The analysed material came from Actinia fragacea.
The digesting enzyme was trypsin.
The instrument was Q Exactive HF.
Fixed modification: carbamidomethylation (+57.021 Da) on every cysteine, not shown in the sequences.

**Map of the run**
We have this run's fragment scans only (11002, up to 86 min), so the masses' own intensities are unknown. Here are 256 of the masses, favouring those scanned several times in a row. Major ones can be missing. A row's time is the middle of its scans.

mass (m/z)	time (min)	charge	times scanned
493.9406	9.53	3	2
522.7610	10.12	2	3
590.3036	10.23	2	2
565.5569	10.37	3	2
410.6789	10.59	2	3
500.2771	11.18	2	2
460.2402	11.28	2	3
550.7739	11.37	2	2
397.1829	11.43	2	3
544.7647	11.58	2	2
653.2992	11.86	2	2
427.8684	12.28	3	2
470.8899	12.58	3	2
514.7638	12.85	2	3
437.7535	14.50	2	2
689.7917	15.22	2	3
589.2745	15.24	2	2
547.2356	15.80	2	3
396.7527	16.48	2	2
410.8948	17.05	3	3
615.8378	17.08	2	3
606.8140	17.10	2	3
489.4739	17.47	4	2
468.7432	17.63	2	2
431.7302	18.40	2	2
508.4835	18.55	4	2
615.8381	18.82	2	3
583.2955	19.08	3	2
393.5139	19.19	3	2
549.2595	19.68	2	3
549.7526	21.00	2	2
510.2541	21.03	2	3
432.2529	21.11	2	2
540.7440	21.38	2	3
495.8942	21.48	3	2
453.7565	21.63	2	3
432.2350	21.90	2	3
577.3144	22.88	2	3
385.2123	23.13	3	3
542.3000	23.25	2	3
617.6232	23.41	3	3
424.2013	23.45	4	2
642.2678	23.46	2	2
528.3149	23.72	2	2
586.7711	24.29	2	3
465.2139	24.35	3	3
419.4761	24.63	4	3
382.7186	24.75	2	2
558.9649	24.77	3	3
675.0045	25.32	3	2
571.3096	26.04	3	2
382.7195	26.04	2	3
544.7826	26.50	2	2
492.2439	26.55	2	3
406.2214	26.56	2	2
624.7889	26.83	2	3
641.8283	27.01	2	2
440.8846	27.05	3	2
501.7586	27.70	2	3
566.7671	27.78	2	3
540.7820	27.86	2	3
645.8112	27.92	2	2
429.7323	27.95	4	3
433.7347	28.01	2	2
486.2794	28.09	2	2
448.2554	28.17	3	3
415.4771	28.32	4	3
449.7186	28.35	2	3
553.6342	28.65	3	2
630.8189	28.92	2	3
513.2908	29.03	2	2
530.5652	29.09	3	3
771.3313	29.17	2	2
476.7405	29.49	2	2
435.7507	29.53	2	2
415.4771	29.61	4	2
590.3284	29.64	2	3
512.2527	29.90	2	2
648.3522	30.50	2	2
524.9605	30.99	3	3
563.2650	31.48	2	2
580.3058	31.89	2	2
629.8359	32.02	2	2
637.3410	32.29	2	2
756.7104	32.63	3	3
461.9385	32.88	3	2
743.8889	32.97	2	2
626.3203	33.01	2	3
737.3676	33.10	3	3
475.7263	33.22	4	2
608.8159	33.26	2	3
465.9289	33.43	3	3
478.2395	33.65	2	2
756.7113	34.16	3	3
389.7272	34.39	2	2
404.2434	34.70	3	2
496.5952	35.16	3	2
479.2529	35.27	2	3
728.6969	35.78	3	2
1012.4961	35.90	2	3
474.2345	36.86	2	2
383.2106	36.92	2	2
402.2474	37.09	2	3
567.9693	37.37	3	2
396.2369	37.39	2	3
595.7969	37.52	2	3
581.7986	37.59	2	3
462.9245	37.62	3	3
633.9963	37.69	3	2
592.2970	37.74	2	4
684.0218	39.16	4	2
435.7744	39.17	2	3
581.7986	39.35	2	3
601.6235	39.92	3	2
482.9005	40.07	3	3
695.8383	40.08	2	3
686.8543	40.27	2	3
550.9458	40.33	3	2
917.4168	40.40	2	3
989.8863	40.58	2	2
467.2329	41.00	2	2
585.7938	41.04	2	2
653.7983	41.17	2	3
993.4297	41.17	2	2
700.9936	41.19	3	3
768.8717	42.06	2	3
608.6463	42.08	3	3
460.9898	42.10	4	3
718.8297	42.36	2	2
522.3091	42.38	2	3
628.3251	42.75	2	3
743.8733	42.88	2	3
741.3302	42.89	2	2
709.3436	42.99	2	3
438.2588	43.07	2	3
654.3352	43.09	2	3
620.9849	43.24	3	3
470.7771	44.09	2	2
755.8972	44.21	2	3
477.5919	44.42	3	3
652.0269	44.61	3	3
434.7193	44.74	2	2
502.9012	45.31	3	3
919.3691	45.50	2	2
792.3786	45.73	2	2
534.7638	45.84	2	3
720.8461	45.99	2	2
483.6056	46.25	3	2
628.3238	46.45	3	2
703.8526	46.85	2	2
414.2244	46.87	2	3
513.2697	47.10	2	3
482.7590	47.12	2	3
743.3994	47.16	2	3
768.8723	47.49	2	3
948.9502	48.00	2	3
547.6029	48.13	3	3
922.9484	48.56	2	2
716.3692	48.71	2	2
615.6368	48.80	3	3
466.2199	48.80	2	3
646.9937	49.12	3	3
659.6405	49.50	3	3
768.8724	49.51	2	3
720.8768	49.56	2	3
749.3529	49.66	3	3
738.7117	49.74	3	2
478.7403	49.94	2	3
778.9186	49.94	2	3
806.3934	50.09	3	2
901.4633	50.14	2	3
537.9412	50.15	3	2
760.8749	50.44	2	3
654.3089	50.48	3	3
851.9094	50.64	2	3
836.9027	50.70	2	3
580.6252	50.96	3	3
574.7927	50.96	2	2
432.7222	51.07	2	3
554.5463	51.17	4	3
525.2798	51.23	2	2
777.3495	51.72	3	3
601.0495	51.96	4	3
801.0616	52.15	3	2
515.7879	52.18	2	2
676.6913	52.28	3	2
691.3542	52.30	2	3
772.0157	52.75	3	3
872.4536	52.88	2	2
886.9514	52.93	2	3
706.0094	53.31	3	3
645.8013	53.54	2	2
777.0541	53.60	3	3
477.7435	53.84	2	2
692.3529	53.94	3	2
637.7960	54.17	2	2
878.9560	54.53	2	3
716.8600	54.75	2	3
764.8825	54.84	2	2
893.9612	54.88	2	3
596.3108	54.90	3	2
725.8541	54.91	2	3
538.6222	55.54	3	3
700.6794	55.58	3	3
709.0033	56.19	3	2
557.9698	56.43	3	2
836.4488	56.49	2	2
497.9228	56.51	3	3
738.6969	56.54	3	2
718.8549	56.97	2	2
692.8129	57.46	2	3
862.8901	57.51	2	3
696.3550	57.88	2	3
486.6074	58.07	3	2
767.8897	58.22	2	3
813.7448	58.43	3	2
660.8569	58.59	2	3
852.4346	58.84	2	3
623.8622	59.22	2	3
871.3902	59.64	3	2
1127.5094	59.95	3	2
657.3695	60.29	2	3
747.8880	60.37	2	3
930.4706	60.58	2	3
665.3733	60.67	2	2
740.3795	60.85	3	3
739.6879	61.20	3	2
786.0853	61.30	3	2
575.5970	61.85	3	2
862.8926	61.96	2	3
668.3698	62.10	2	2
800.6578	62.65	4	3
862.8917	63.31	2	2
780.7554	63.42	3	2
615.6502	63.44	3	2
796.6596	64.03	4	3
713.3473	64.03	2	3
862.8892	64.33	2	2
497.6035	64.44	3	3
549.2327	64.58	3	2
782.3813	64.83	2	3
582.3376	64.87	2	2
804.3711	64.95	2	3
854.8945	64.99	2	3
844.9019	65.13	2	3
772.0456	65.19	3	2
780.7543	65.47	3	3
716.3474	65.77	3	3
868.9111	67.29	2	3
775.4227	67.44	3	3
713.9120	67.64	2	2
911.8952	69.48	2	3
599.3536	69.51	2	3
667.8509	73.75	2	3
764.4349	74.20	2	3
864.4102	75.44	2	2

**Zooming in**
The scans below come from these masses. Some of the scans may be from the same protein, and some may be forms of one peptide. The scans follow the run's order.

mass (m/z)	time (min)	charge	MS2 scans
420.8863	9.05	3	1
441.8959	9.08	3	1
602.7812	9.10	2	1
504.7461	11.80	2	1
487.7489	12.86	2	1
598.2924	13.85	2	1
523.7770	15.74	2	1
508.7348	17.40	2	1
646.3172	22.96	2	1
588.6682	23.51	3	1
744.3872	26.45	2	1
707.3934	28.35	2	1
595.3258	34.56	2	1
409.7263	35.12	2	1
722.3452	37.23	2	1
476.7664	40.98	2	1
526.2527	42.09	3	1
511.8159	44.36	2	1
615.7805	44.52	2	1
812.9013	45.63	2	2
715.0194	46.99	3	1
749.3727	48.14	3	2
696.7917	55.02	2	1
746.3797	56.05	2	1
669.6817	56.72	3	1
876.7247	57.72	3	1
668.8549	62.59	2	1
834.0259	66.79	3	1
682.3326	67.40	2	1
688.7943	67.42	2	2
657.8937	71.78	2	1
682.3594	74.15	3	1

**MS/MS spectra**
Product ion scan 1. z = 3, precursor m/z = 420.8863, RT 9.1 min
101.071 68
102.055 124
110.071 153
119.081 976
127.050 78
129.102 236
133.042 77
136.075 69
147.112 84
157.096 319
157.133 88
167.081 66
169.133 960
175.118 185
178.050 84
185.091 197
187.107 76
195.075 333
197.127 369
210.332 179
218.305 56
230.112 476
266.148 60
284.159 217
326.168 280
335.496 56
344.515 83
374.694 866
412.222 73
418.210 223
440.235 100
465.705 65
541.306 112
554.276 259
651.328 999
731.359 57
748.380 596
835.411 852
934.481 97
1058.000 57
Match: TQPVSPPGGHQR
Conf.: 99%
Ion assignments:
ion	m/z
y1	175.118
y3	440.235
y5	554.276
y6	651.328
y6++	326.168
y7	748.380
y7++	374.694
y8	835.411
y8++	418.210
y9	934.481
y10+++	344.515
b2	230.112
y7-NH3	731.359
int SP-CO	157.096
int SP-H2O	167.081
int PV-CO	169.133
int SP	185.091
int VS	187.107
int PV	197.127
int PVS-H2O	266.148
int PVS	284.159
immonium Q	101.071
immonium H	110.071

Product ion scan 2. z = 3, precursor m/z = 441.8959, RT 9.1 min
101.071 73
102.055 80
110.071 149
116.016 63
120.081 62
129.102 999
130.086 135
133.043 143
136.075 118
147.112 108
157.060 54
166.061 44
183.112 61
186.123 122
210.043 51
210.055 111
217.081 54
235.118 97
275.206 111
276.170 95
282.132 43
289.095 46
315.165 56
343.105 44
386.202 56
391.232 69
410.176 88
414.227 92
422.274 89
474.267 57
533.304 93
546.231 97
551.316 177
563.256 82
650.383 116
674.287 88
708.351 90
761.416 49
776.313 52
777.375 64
Match: GKEACQVEFKK
Conf.: 99%
Ion assignments:
ion	m/z
y1	147.112
y2	275.206
y3	422.274
y4	551.316
y5	650.383
b2	186.123
b3	315.165
b4	386.202
b5	546.231
b6	674.287
y1-H2O	129.102
y1-NH3	130.086
y4-H2O	533.304
y6-NH3	761.416
immonium Q	101.071
immonium E	102.055
immonium F	120.081
immonium C(cam)	133.043

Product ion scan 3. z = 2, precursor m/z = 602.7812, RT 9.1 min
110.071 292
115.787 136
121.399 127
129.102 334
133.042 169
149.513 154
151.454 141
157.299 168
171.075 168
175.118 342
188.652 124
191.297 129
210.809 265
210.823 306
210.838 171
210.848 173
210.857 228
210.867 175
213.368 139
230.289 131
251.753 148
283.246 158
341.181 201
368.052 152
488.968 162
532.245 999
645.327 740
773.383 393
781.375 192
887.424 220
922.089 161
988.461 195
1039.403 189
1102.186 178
Match: ESTNQINNER
Conf.: 99%
Ion assignments:
ion	m/z
y1	175.118
y4	532.245
y5	645.327
y6	773.383
y7	887.424
y8	988.461

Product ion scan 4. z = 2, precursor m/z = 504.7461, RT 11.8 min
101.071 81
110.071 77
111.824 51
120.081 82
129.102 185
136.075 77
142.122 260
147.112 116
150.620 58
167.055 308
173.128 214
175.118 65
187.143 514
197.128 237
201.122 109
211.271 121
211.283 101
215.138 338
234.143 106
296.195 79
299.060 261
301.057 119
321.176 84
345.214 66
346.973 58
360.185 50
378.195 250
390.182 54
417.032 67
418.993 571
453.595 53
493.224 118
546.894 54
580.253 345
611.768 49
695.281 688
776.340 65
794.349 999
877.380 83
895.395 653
Match: ITVDSDGSSK
Conf.: 99%
Ion assignments:
ion	m/z
y1	147.112
y2	234.143
y3	321.176
y4	378.195
y5	493.224
y6	580.253
y7	695.281
y8	794.349
y9	895.395
b2	215.138
y1-H2O	129.102
y4-H2O	360.185
y8-H2O	776.340
y9-H2O	877.380
b2-H2O	197.128
b3-H2O	296.195
a2	187.143
int TV-CO	173.128
int TV	201.122

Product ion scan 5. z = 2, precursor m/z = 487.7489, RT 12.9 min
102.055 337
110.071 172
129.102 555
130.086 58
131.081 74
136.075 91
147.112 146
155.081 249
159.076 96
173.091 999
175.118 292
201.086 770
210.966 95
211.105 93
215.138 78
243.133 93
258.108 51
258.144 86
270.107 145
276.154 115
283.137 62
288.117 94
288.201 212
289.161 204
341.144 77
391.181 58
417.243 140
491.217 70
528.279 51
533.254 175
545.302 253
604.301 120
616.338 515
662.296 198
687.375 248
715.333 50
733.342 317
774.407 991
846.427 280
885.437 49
Match: AESAAQEIR
Conf.: 99%
Ion assignments:
ion	m/z
y1	175.118
y2	288.201
y3	417.243
y4	545.302
y5	616.338
y6	687.375
y7	774.407
b2	201.086
b3	288.117
y4-NH3	528.279
y8-H2O	885.437
b3-H2O	270.107
b4-H2O	341.144
a2	173.091
int SA-CO	131.081
int SA	159.076
int EI-CO	215.138
int EI	243.133
int QE	258.108
immonium E	102.055

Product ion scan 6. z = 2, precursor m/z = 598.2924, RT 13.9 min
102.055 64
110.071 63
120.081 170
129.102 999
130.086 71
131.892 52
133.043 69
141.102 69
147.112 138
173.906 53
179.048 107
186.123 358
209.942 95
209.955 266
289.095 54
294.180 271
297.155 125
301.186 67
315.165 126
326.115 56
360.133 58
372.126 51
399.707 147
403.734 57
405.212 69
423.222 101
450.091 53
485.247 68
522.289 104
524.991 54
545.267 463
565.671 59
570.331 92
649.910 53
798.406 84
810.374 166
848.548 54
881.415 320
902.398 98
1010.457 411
Compared with scan 2, the neutral mass is about 128.10 Da lighter. Shared peaks include that scan's b2, b3 and y1. Shifted by that mass: that scan's y3 to 294.180 (y2 here), y4 to 423.222 (y3 here), y5 to 522.289 (y4 here).
Match: GKEACQVEFK
Conf.: 99%
Ion assignments:
ion	m/z
y1	147.112
y2	294.180
y3	423.222
y4	522.289
y6	810.374
y7	881.415
y8	1010.457
b2	186.123
b3	315.165
b8	902.398
y1-H2O	129.102
y1-NH3	130.086
y3-H2O	405.212
b3-H2O	297.155
int CQ	289.095
int ACQ	360.133
immonium E	102.055
immonium F	120.081
immonium C(cam)	133.043

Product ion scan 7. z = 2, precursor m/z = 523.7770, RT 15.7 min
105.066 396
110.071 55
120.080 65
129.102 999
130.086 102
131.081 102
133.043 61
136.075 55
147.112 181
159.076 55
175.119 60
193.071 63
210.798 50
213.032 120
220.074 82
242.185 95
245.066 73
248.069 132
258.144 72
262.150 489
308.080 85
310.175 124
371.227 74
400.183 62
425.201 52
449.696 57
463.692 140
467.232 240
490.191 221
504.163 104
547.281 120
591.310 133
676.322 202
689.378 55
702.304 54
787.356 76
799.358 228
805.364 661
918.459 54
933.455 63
Match: IKEDADISR
Conf.: 80%
Ion assignments:
ion	m/z
y1	175.119
y2	262.150
y6	676.322
y7	805.364
y8	933.455
y8++	467.232
b2	242.185
b3	371.227
y7-H2O	787.356

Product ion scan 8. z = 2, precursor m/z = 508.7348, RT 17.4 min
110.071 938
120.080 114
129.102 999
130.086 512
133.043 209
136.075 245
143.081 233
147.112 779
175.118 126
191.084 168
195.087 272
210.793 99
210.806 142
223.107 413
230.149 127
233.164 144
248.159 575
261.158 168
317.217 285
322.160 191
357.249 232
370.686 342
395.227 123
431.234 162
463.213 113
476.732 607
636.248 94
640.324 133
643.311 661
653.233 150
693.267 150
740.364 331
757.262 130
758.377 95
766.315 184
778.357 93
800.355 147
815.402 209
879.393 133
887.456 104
Match: HGM[+15.9949]WGDGLK
Conf.: 99%
Ion assignments:
ion	m/z
y1	147.112
y3	317.217
y8	879.393
b2	195.087
b7	757.262
y1-H2O	129.102
y1-NH3	130.086
y7-CH4SO	758.377
y8-CH4SO	815.402
b6-CH4SO	636.248
b7-CH4SO	693.267
p-CH4SO++	476.732
immonium H	110.071

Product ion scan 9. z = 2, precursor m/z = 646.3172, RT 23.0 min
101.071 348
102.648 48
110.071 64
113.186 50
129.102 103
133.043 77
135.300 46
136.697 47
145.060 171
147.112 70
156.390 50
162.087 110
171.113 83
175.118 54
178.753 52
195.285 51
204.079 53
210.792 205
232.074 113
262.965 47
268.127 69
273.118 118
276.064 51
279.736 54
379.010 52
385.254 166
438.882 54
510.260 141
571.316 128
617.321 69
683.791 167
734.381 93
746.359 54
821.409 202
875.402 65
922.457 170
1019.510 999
Match: SGQPTSYGEPIR
Conf.: 99%
Ion assignments:
ion	m/z
y1	175.118
y3	385.254
y5	571.316
y6	734.381
y7	821.409
y8	922.457
y9	1019.510
y9++	510.260
b2	145.060
b3	273.118
immonium Q	101.071

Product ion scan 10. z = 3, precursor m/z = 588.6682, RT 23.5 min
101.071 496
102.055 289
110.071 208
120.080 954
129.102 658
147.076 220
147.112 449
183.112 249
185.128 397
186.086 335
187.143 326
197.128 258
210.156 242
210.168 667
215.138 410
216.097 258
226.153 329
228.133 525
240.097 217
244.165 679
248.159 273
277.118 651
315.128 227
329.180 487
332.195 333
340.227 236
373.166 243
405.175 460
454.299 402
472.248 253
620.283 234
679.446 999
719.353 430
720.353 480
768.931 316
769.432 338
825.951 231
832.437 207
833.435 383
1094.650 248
Match: INAEIEATKDPKPLPK
Conf.: 90%
Ion assignments:
ion	m/z
y1	147.112
y2	244.165
y4	454.299
y6	679.446
y6++	340.227
y10	1094.650
y14++	768.931
y15++	825.951
b2	228.133
y1-H2O	129.102
y2-H2O	226.153
int NAE	315.128
immonium E	102.055
y14++ 13C	769.432

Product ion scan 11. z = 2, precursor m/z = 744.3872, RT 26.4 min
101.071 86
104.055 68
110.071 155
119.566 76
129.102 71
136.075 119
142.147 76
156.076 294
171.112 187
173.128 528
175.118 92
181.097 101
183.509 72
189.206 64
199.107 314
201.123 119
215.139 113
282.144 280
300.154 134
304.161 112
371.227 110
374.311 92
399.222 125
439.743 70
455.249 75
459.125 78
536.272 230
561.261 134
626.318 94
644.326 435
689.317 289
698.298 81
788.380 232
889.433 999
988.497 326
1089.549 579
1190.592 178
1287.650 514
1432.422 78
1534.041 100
Match: TVPTTVTVQQEER
Conf.: 99%
Ion assignments:
ion	m/z
y1	175.118
y2	304.161
y4	561.261
y5	689.317
y6	788.380
y7	889.433
y8	988.497
y9	1089.549
y10	1190.592
y11	1287.650
y11++	644.326
b2	201.123
b4	399.222
y9-H2O++	536.272
a2	173.128
a4	371.227
int PT-CO	171.112
int PT-H2O	181.097
int PT	199.107
int PTT-H2O	282.144
int PTT	300.154
immonium Q	101.071

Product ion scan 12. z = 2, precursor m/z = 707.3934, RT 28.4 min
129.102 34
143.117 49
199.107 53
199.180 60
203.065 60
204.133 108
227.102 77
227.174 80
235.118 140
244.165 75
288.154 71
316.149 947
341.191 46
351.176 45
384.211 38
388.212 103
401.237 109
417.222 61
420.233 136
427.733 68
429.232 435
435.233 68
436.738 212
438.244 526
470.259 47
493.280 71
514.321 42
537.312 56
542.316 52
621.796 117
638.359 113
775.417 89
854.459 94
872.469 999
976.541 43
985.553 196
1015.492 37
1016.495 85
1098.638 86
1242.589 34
Match: unassigned

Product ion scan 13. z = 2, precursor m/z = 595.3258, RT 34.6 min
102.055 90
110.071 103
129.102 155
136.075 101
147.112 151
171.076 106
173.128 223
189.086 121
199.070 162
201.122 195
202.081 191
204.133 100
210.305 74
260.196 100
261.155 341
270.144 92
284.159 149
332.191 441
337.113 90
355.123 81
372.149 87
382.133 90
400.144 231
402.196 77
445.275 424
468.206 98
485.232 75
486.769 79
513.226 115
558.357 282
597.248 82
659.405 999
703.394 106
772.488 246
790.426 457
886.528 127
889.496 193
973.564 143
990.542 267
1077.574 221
Match: ESSNITILAGGK
Conf.: 99%
Ion assignments:
ion	m/z
y1	147.112
y2	204.133
y3	261.155
y4	332.191
y5	445.275
y6	558.357
y7	659.405
y8	772.488
y9	886.528
y10	973.564
y1-H2O	129.102
b2-H2O	199.070
b4-H2O	400.144
b5-H2O	513.226
a1	102.055
a2	189.086
int SN	202.081
int SSNI	402.196

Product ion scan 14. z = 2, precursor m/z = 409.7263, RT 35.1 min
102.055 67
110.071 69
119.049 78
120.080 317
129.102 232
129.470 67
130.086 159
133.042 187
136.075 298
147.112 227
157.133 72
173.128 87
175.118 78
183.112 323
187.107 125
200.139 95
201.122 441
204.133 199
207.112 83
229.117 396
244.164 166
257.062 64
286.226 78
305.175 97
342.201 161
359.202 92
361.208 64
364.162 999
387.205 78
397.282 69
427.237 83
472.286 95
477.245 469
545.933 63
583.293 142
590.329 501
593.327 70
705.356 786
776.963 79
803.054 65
Match: LDLLCGK
Conf.: 99%
Ion assignments:
ion	m/z
y1	147.112
y2	204.133
y3	364.162
y4	477.245
y5	590.329
y6	705.356
b2	229.117
b3	342.201
y1-H2O	129.102
y1-NH3	130.086
y2-NH3	187.107
a2	201.122
int LLC	387.205
immonium C(cam)	133.042

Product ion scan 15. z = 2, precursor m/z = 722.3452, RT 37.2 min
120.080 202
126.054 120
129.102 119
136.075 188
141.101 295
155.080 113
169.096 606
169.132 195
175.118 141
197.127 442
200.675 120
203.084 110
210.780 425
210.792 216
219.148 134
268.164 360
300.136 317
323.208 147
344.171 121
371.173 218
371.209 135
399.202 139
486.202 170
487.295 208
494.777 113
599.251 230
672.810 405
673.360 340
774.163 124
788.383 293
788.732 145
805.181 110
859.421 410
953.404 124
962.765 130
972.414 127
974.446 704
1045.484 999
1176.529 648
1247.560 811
Match: VPAMADADADLQAR
Conf.: 99%
Ion assignments:
ion	m/z
y1	175.118
y4	487.295
y6	673.360
y7	788.383
y8	859.421
y9	974.446
y10	1045.484
y11	1176.529
y12	1247.560
y13++	672.810
b2	197.127
b3	268.164
b4	399.202
a2	169.132
a4	371.209
int PA-CO	141.101
int PA	169.096
int AM	203.084
int PAM	300.136
int PAMA	371.173
int PAMAD	486.202

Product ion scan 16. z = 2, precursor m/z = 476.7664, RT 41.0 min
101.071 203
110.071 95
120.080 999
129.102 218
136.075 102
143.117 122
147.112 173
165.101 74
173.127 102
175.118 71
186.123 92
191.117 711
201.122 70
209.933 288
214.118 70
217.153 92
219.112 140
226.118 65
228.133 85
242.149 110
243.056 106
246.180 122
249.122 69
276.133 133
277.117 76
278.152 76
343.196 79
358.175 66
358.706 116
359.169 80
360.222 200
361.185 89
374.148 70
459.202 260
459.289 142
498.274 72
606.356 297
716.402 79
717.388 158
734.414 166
Match: AFQFVNVK
Conf.: 99%
Ion assignments:
ion	m/z
y1	147.112
y2	246.180
y3	360.222
y4	459.289
y5	606.356
y6	734.414
b2	219.112
y1-H2O	129.102
y3-NH3	343.196
y6-NH3	717.388
a2	191.117
int VN-CO	186.123
int VN	214.118
int FQ	276.133
int FVN	361.185
immonium Q	101.071
immonium F	120.080

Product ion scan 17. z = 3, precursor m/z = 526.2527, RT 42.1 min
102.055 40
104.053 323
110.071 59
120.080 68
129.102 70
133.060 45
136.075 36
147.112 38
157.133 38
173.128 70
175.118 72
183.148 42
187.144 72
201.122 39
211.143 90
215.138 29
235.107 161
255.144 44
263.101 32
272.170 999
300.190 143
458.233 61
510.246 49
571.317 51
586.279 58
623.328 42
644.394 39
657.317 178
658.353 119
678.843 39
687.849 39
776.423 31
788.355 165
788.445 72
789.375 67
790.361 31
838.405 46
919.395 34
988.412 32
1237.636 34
Match: KQDVDAMMSLADPR
Conf.: 99%
Ion assignments:
ion	m/z
y1	175.118
y2	272.170
y4	458.233
y5	571.317
y6	658.353
b5	586.279
b6	657.317
b7	788.355
b8	919.395
y2-NH3	255.144
b2-H2O++	120.080
b9-H2O	988.412
int SL-CO	173.128
int SL	201.122
immonium M	104.053

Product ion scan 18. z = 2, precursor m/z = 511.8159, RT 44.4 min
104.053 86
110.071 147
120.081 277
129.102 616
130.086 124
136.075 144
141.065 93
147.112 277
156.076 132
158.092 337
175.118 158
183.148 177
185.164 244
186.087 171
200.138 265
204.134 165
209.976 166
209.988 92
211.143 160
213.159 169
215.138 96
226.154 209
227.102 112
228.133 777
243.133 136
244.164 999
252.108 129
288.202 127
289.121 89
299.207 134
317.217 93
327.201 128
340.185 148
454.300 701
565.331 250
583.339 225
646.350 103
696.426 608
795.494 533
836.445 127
Match: GGIVLEPLPK
Conf.: 99%
Ion assignments:
ion	m/z
y1	147.112
y2	244.164
y4	454.300
y5	583.339
y6	696.426
y7	795.494
b3	228.133
b4	327.201
y1-H2O	129.102
y1-NH3	130.086
y2-H2O	226.154
y5-H2O	565.331
a3	200.138
a4	299.207
int PL-CO	183.148
int IV-CO	185.164
int PL	211.143
int IV	213.159
int LE-CO	215.138
int EP	227.102
int LE	243.133
int LEP	340.185

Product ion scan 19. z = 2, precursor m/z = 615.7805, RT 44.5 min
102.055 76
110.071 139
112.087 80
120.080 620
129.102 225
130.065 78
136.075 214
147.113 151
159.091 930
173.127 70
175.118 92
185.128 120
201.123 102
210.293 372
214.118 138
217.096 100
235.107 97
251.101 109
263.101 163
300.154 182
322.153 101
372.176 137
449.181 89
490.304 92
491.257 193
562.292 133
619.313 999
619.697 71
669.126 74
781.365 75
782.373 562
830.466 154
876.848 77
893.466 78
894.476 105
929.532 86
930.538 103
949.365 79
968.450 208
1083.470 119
Match: FDWYGAGTSAR
Conf.: 99%
Ion assignments:
ion	m/z
y1	175.118
y5	491.257
y6	562.292
y7	619.313
y8	782.373
y9	968.450
y10	1083.470
b2	263.101
b3	449.181
a2	235.107
immonium R-NH3	112.087
immonium F	120.080
immonium Y	136.075
immonium W	159.091

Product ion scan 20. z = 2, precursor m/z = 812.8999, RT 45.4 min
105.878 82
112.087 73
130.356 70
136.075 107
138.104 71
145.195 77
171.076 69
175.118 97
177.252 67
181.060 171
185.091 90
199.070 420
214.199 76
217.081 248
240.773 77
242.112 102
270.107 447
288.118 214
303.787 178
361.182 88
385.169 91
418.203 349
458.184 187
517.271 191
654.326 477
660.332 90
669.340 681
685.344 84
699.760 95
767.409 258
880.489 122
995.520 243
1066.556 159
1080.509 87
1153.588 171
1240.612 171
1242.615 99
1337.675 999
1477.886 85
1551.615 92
Match: [+42.0106]-SSAPSSADLLHVGGER
Conf.: 99%
Ion assignments:
ion	m/z
y1	175.118
y3	361.182
y4	418.203
y5	517.271
y6	654.326
y7	767.409
y8	880.489
y9	995.520
y10	1066.556
y11	1153.588
y12	1240.612
y13	1337.675
y13++	669.340
b2	217.081
b3	288.118
b4	385.169
y13-H2O++	660.332
b2-H2O	199.070
b3-H2O	270.107
int PS	185.091
int PSSAD	458.184
immonium R-NH3	112.087

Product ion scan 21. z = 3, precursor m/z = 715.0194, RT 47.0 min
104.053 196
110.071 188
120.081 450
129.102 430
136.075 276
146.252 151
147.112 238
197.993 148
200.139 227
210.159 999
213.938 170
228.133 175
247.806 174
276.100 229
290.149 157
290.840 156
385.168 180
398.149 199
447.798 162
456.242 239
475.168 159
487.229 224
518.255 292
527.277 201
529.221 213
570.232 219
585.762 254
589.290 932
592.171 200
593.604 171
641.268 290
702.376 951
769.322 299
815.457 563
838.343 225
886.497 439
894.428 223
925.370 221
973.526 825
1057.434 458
Match: EMHATAGASSNLSALLANDAAK
Conf.: 99%
Ion assignments:
ion	m/z
y1	147.112
y5	518.255
y6	589.290
y7	702.376
y8	815.457
y9	886.497
y10	973.526
b3	398.149
b5	570.232
b6	641.268
b8	769.322
b8++	385.168
b11	1057.434
b11++	529.221
b12++	585.762
y1-H2O	129.102
y2-H2O	200.139
b9-H2O	838.343
int NL	228.133
immonium M	104.053
immonium H	110.071

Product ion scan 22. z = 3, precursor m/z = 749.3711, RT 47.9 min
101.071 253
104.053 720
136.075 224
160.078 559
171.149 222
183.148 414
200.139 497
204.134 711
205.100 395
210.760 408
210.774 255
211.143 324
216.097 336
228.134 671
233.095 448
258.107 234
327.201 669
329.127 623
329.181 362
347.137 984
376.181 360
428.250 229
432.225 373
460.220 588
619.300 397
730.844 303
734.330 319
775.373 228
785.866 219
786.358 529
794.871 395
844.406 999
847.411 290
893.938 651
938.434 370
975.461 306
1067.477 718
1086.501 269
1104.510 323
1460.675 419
Match: MTNLVVQENIEQLDKDGDGK
Conf.: 99%
Ion assignments:
ion	m/z
y2	204.134
y4	376.181
y6	619.300
y7	734.330
y8	847.411
y9	975.461
y10	1104.510
y13	1460.675
y13++	730.844
y14++	794.871
y15++	844.406
y16++	893.938
b2	233.095
b3	347.137
b4	460.220
y10-H2O	1086.501
y14-H2O++	785.866
y14-NH3++	786.358
b3-H2O	329.127
a2	205.100
a4	432.225
int NL-CO	200.139
int TN	216.097
int NL	228.134
int QE	258.107
int NLV	327.201
int TNL	329.181
int TNLV	428.250
immonium Q	101.071
immonium M	104.053

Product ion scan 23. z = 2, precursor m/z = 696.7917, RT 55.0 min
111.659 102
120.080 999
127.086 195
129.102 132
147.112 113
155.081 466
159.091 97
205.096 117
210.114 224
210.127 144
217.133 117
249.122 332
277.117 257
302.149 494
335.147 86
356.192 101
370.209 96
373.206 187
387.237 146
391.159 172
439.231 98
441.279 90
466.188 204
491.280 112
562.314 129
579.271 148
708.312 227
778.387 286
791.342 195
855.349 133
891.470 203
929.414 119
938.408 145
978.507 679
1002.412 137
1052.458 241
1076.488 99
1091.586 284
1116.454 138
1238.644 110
Match: FENFM[+15.9949]ELMCR
Conf.: 99%
Ion assignments:
ion	m/z
y2	335.147
y3	466.188
y4	579.271
y5	708.312
y6	855.349
y7	1002.412
y8	1116.454
b2	277.117
b3	391.159
y8-CH4SO	1052.458
a2	249.122
immonium F	120.080
Probable second peptide in the scan: GPFLSLSEASSGLK, 2+, precursor 696.87. Ions: y1 147.112, b2 155.081, b3 302.149, y5 491.280, y6 562.314, y8 778.387, y9 891.470, y10 978.507, y11 1091.586

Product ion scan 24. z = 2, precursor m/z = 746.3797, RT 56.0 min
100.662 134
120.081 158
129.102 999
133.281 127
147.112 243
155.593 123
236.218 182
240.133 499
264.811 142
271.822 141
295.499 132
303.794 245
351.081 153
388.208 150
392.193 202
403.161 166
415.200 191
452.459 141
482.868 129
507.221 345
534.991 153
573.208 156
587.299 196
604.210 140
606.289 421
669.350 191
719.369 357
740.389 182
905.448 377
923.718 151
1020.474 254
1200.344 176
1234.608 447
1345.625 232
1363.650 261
Match: KELTDWIVDNMK
Conf.: 99%
Ion assignments:
ion	m/z
y1	147.112
y3	392.193
y4	507.221
y5	606.289
y6	719.369
y7	905.448
y8	1020.474
y10	1234.608
y11	1363.650
b5	587.299
b11	1345.625
y1-H2O	129.102
b2-H2O	240.133
int TDW	403.161

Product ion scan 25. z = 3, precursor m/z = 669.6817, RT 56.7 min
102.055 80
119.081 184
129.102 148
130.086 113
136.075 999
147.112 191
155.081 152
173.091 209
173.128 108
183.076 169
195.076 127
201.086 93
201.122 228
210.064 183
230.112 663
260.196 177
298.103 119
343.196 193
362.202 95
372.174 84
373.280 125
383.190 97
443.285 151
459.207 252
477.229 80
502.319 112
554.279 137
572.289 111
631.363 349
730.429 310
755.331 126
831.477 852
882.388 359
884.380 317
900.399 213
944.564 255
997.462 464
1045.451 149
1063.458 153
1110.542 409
Match: EADLNKDNYLTVEEIIK
Conf.: 99%
Ion assignments:
ion	m/z
y1	147.112
y2	260.196
y3	373.280
y4	502.319
y5	631.363
y6	730.429
y7	831.477
y8	944.564
b2	201.086
b8	900.399
b9	1063.458
y1-H2O	129.102
y1-NH3	130.086
b2-H2O	183.076
b3-H2O	298.103
b8-H2O	882.388
b9-H2O	1045.451
a1	102.055
a2	173.091
int TV-CO	173.128
int TV	201.122
int EEI	372.174
int TVEE	459.207
immonium Y	136.075
Probable second peptide in the scan: TQILEMFDTNK, 2+, precursor 670.33. Ions: b2 230.112, b3 343.196, y3 362.202, y4 477.229, y6 755.331, y7 884.380, y8 997.462, y9 1110.542

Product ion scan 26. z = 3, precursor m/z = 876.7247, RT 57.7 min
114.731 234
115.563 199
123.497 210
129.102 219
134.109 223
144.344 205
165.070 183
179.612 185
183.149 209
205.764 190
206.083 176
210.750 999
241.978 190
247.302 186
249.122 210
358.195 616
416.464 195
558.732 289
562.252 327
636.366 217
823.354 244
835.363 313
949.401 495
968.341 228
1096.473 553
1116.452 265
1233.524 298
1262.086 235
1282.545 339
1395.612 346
Match: KM[+15.9949]AQEQEEGSVLDAFNSWDQSGR
Conf.: 90%
Ion assignments:
ion	m/z
y5	562.252
y7	835.363
y8	949.401
y9	1096.473
y11	1282.545
y12	1395.612
b11	1233.524
b10-H2O	1116.452
b10-H2O++	558.732

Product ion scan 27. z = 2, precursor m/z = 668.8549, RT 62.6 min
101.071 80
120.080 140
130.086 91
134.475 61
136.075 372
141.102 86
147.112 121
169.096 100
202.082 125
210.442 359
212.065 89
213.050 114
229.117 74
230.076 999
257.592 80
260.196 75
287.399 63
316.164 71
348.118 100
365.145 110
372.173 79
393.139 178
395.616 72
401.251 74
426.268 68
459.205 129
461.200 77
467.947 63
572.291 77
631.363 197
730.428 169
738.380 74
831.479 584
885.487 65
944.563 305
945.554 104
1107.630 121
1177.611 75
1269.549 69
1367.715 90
Relative to scan 25, the neutral mass is about 670.33 Da lighter. Shared peaks include scan 25's y1, y2, y5, y6, y7 and y8. Moved by the same mass: scan 25's b8 to 230.076 (b2 here), b9 to 393.139 (b3 here).
Match: DNYLTVEEIIK
Conf.: 99%
Ion assignments:
ion	m/z
y1	147.112
y2	260.196
y5	631.363
y6	730.428
y7	831.479
y8	944.563
y9	1107.630
b2	230.076
b3	393.139
y1-NH3	130.086
b2-H2O	212.065
b2-NH3	213.050
a2	202.082
a3	365.145
int VE	229.117
int EEI	372.173
int TVEE	459.205
immonium Y	136.075

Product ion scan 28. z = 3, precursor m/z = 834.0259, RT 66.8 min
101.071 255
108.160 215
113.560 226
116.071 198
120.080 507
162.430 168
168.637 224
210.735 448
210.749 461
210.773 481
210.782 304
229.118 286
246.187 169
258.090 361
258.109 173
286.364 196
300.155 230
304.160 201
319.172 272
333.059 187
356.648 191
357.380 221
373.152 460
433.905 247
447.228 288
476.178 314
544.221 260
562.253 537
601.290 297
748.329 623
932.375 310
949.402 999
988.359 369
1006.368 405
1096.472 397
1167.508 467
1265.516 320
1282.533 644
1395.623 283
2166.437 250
Compared with scan 26, this peptide measures about 128.10 Da lighter. Shared peaks include that scan's y5, y8, y9, y11 and y12.
Match: M[+15.9949]AQEQEEGSVLDAFNSWDQSGR
Conf.: 99%
Ion assignments:
ion	m/z
y3	319.172
y4	447.228
y5	562.253
y6	748.329
y8	949.402
y9	1096.472
y10	1167.508
y11	1282.533
y12	1395.623
b4	476.178
b9	1006.368
y8-NH3	932.375
y11-NH3	1265.516
b9-H2O	988.359
int LD	229.118
int LDA	300.155
immonium Q	101.071
immonium F	120.080

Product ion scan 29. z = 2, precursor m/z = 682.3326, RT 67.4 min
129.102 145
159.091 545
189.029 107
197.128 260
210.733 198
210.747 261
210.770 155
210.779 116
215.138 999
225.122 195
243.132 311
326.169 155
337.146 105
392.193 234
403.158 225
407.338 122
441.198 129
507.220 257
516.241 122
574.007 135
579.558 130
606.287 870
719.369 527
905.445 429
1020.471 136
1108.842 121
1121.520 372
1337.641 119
Compared with scan 24, this peptide measures about 128.09 Da lighter. Shared peaks include that scan's y3, y4, y5, y6, y7 and y8.
Match: ELTDWIVDNMK
Conf.: 99%
Ion assignments:
ion	m/z
y3	392.193
y4	507.220
y5	606.287
y6	719.369
y7	905.445
y8	1020.471
y9	1121.520
b2	243.132
y1-H2O	129.102
b2-H2O	225.122
b3-H2O	326.169
b4-H2O	441.198
a2	215.138
int TDW	403.158
int LTDW	516.241
immonium W	159.091

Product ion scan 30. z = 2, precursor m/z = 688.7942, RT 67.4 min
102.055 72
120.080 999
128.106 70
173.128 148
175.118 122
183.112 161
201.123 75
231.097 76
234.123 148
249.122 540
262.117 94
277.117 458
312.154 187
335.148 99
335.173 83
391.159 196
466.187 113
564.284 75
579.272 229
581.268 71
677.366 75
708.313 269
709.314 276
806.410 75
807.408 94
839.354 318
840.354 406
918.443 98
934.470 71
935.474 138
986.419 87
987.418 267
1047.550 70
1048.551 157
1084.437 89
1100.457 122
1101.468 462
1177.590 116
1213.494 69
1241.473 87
Against scan 23, this peptide measures about 15.99 Da lighter. Shared peaks include scan 23's b2, b3, y2, y3, y4 and y5. Moved by the same mass: that scan's y6 to 839.354, y7 to 986.419, y8 to 1100.457.
Match: FENFMELMCR
Conf.: 99%
Ion assignments:
ion	m/z
y1	175.118
y2	335.148
y3	466.187
y4	579.272
y5	708.313
y6	839.354
y7	986.419
y8	1100.457
b2	277.117
b3	391.159
a2	249.122
int NF-CO	234.123
int NF	262.117
immonium E	102.055
immonium F	120.080

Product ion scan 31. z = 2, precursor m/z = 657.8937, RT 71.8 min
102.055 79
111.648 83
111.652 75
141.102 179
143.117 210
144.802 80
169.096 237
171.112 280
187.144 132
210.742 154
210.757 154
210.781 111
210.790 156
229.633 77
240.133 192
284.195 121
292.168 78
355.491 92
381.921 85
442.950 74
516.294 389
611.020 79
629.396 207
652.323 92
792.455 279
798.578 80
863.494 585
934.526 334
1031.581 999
Match: GILPAAYLEVLR
Conf.: 99%
Ion assignments:
ion	m/z
y5	629.396
y6	792.455
y7	863.494
y8	934.526
y9	1031.581
y9++	516.294
b2	171.112
b3	284.195
a2	143.117
int PA-CO	141.102
int PA	169.096
int PAA	240.133
immonium E	102.055

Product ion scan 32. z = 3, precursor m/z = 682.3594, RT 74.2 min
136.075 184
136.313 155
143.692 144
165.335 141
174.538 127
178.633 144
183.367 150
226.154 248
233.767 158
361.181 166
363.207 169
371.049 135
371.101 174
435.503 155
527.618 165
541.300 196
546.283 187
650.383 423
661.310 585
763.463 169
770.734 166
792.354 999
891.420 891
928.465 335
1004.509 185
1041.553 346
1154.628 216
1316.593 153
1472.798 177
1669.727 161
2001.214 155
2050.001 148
Match: YDLPKPVDLIVMDELER
Conf.: 90%
Ion assignments:
ion	m/z
y4	546.283
y5	661.310
y6	792.354
y7	891.420
y8	1004.509
b8	928.465
b9	1041.553
b10	1154.628
int PK	226.154
int PKPVDL	650.383
immonium Y	136.075

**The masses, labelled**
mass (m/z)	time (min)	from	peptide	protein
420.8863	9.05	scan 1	TQPVSPPGGHQR	Sorbin and SH3 domain-containing protein 1 homolog isoform X1 (A0A6P8IXZ5)
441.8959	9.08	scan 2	GKEACQVEFKK	Betaine--homocysteine S-methyltransferase 1-like (A0A6P8HSE7)
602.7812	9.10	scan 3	ESTNQINNER	Major antigen-like (A0A6P8ILJ0)
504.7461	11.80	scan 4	ITVDSDGSSK	Major antigen-like (A0A6P8ILJ0)
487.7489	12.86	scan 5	AESAAQEIR	Supervillin-like isoform X1 (A0A6P8H731)
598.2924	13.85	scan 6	GKEACQVEFK	Betaine--homocysteine S-methyltransferase 1-like (A0A6P8HSE7)
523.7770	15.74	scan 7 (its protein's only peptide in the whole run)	IKEDADISR (uncertain)	Outer dense fiber protein 2-like (A0A6P8IUH0), if the peptide is right (rests on one peptide)
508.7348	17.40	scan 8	HGM[+15.9949]WGDGLK	Betaine--homocysteine S-methyltransferase 1-like (A0A6P8HSE7)
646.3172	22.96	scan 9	SGQPTSYGEPIR	Sorbin and SH3 domain-containing protein 1 homolog isoform X1 (A0A6P8IXZ5)
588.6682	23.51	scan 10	INAEIEATKDPKPLPK	Sorbin and SH3 domain-containing protein 1 homolog isoform X1 (A0A6P8IXZ5)
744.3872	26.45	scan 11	TVPTTVTVQQEER	Sorbin and SH3 domain-containing protein 1 homolog isoform X1 (A0A6P8IXZ5)
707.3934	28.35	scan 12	not assigned	-
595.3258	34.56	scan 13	ESSNITILAGGK	Multifunctional fusion protein (A0A6P8HW32)
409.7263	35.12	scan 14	LDLLCGK	Multifunctional fusion protein (A0A6P8HW32)
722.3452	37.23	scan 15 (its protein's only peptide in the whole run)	VPAMADADADLQAR	Charged multivesicular body protein 2a-like (A0A6P8I1Q4) (rests on one peptide)
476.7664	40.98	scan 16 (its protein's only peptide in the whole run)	AFQFVNVK	Uncharacterized protein LOC116295652 (A0A6P8I3K2) (rests on one peptide)
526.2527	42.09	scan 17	KQDVDAMMSLADPR	Calmodulin-like protein 12 (A0A6P8IVY0)
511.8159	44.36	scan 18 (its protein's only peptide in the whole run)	GGIVLEPLPK	Immunoglobulin superfamily member 10-like (A0A6P8HGN9) (rests on one peptide)
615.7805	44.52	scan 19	FDWYGAGTSAR	Uncharacterized protein LOC116298327 (A0A6P8ICA5)
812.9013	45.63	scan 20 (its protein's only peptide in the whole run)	[+42.0106]-SSAPSSADLLHVGGER	T-complex protein 1 subunit alpha (A0A6P8H3E5) (rests on one peptide)
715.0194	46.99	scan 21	EMHATAGASSNLSALLANDAAK	Sorbin and SH3 domain-containing protein 1 homolog isoform X1 (A0A6P8IXZ5)
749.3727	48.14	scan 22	MTNLVVQENIEQLDKDGDGK	Reticulocalbin-3 (A0A6P8HTJ0)
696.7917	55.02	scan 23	FENFM[+15.9949]ELMCR	Calmodulin-like protein 12 (A0A6P8IVY0)
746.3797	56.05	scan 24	KELTDWIVDNMK	Reticulocalbin-3 (A0A6P8HTJ0)
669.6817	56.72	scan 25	EADLNKDNYLTVEEIIK	Reticulocalbin-3 (A0A6P8HTJ0)
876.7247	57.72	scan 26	KM[+15.9949]AQEQEEGSVLDAFNSWDQSGR	Calmodulin-like protein 12 (A0A6P8IVY0)
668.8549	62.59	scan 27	DNYLTVEEIIK	Reticulocalbin-3 (A0A6P8HTJ0)
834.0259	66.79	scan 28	M[+15.9949]AQEQEEGSVLDAFNSWDQSGR	Calmodulin-like protein 12 (A0A6P8IVY0)
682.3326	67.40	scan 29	ELTDWIVDNMK	Reticulocalbin-3 (A0A6P8HTJ0)
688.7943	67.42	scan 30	FENFMELMCR	Calmodulin-like protein 12 (A0A6P8IVY0)
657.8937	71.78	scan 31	GILPAAYLEVLR	Sorbin and SH3 domain-containing protein 1 homolog isoform X1 (A0A6P8IXZ5)
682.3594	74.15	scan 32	YDLPKPVDLIVMDELER	Supervillin-like isoform X1 (A0A6P8H731)

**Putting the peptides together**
- Scans 1, 9, 10, 11, 21 and 31: 6 peptides of Sorbin and SH3 domain-containing protein 1 homolog isoform X1 (LOC116305057, A0A6P8IXZ5, Actinia tenebrosa). These scans cover residues 274-289, 333-354, 411-422, 498-510, 735-746 and 807-818 of its 923 residues.
- Scans 2, 6 and 8: 3 peptides of Betaine--homocysteine S-methyltransferase 1-like (LOC116294619, A0A6P8HSE7, Actinia tenebrosa). These scans cover residues 127-137 and 322-330 of its 404 residues.
- Scans 3 and 4: 2 peptides of Major antigen-like (LOC116302482, A0A6P8ILJ0, Actinia tenebrosa). These scans cover residues 1625-1634 and 3555-3564 of its 3603 residues.
- Scans 5 and 32: 2 peptides of Supervillin-like isoform X1 (LOC116289420, A0A6P8H731, Actinia tenebrosa). These scans cover residues 17-33 and 200-208 of its 1286 residues.
- Scans 13 and 14: 2 peptides of Multifunctional fusion protein (LOC116293545, A0A6P8HW32, Actinia tenebrosa). These scans cover residues 122-128 and 400-411 of its 554 residues.
- Scans 17, 23, 26, 28 and 30: 4 peptides of Calmodulin-like protein 12 (LOC116305655, A0A6P8IVY0, Actinia tenebrosa). These scans cover residues 78-100, 247-256 and 299-312 of its 327 residues.
- Scans 22, 24, 25, 27 and 29: 5 peptides of Reticulocalbin-3 (LOC116295890, A0A6P8HTJ0, Actinia tenebrosa). These scans cover residues 95-106, 191-210 and 279-295 of its 318 residues.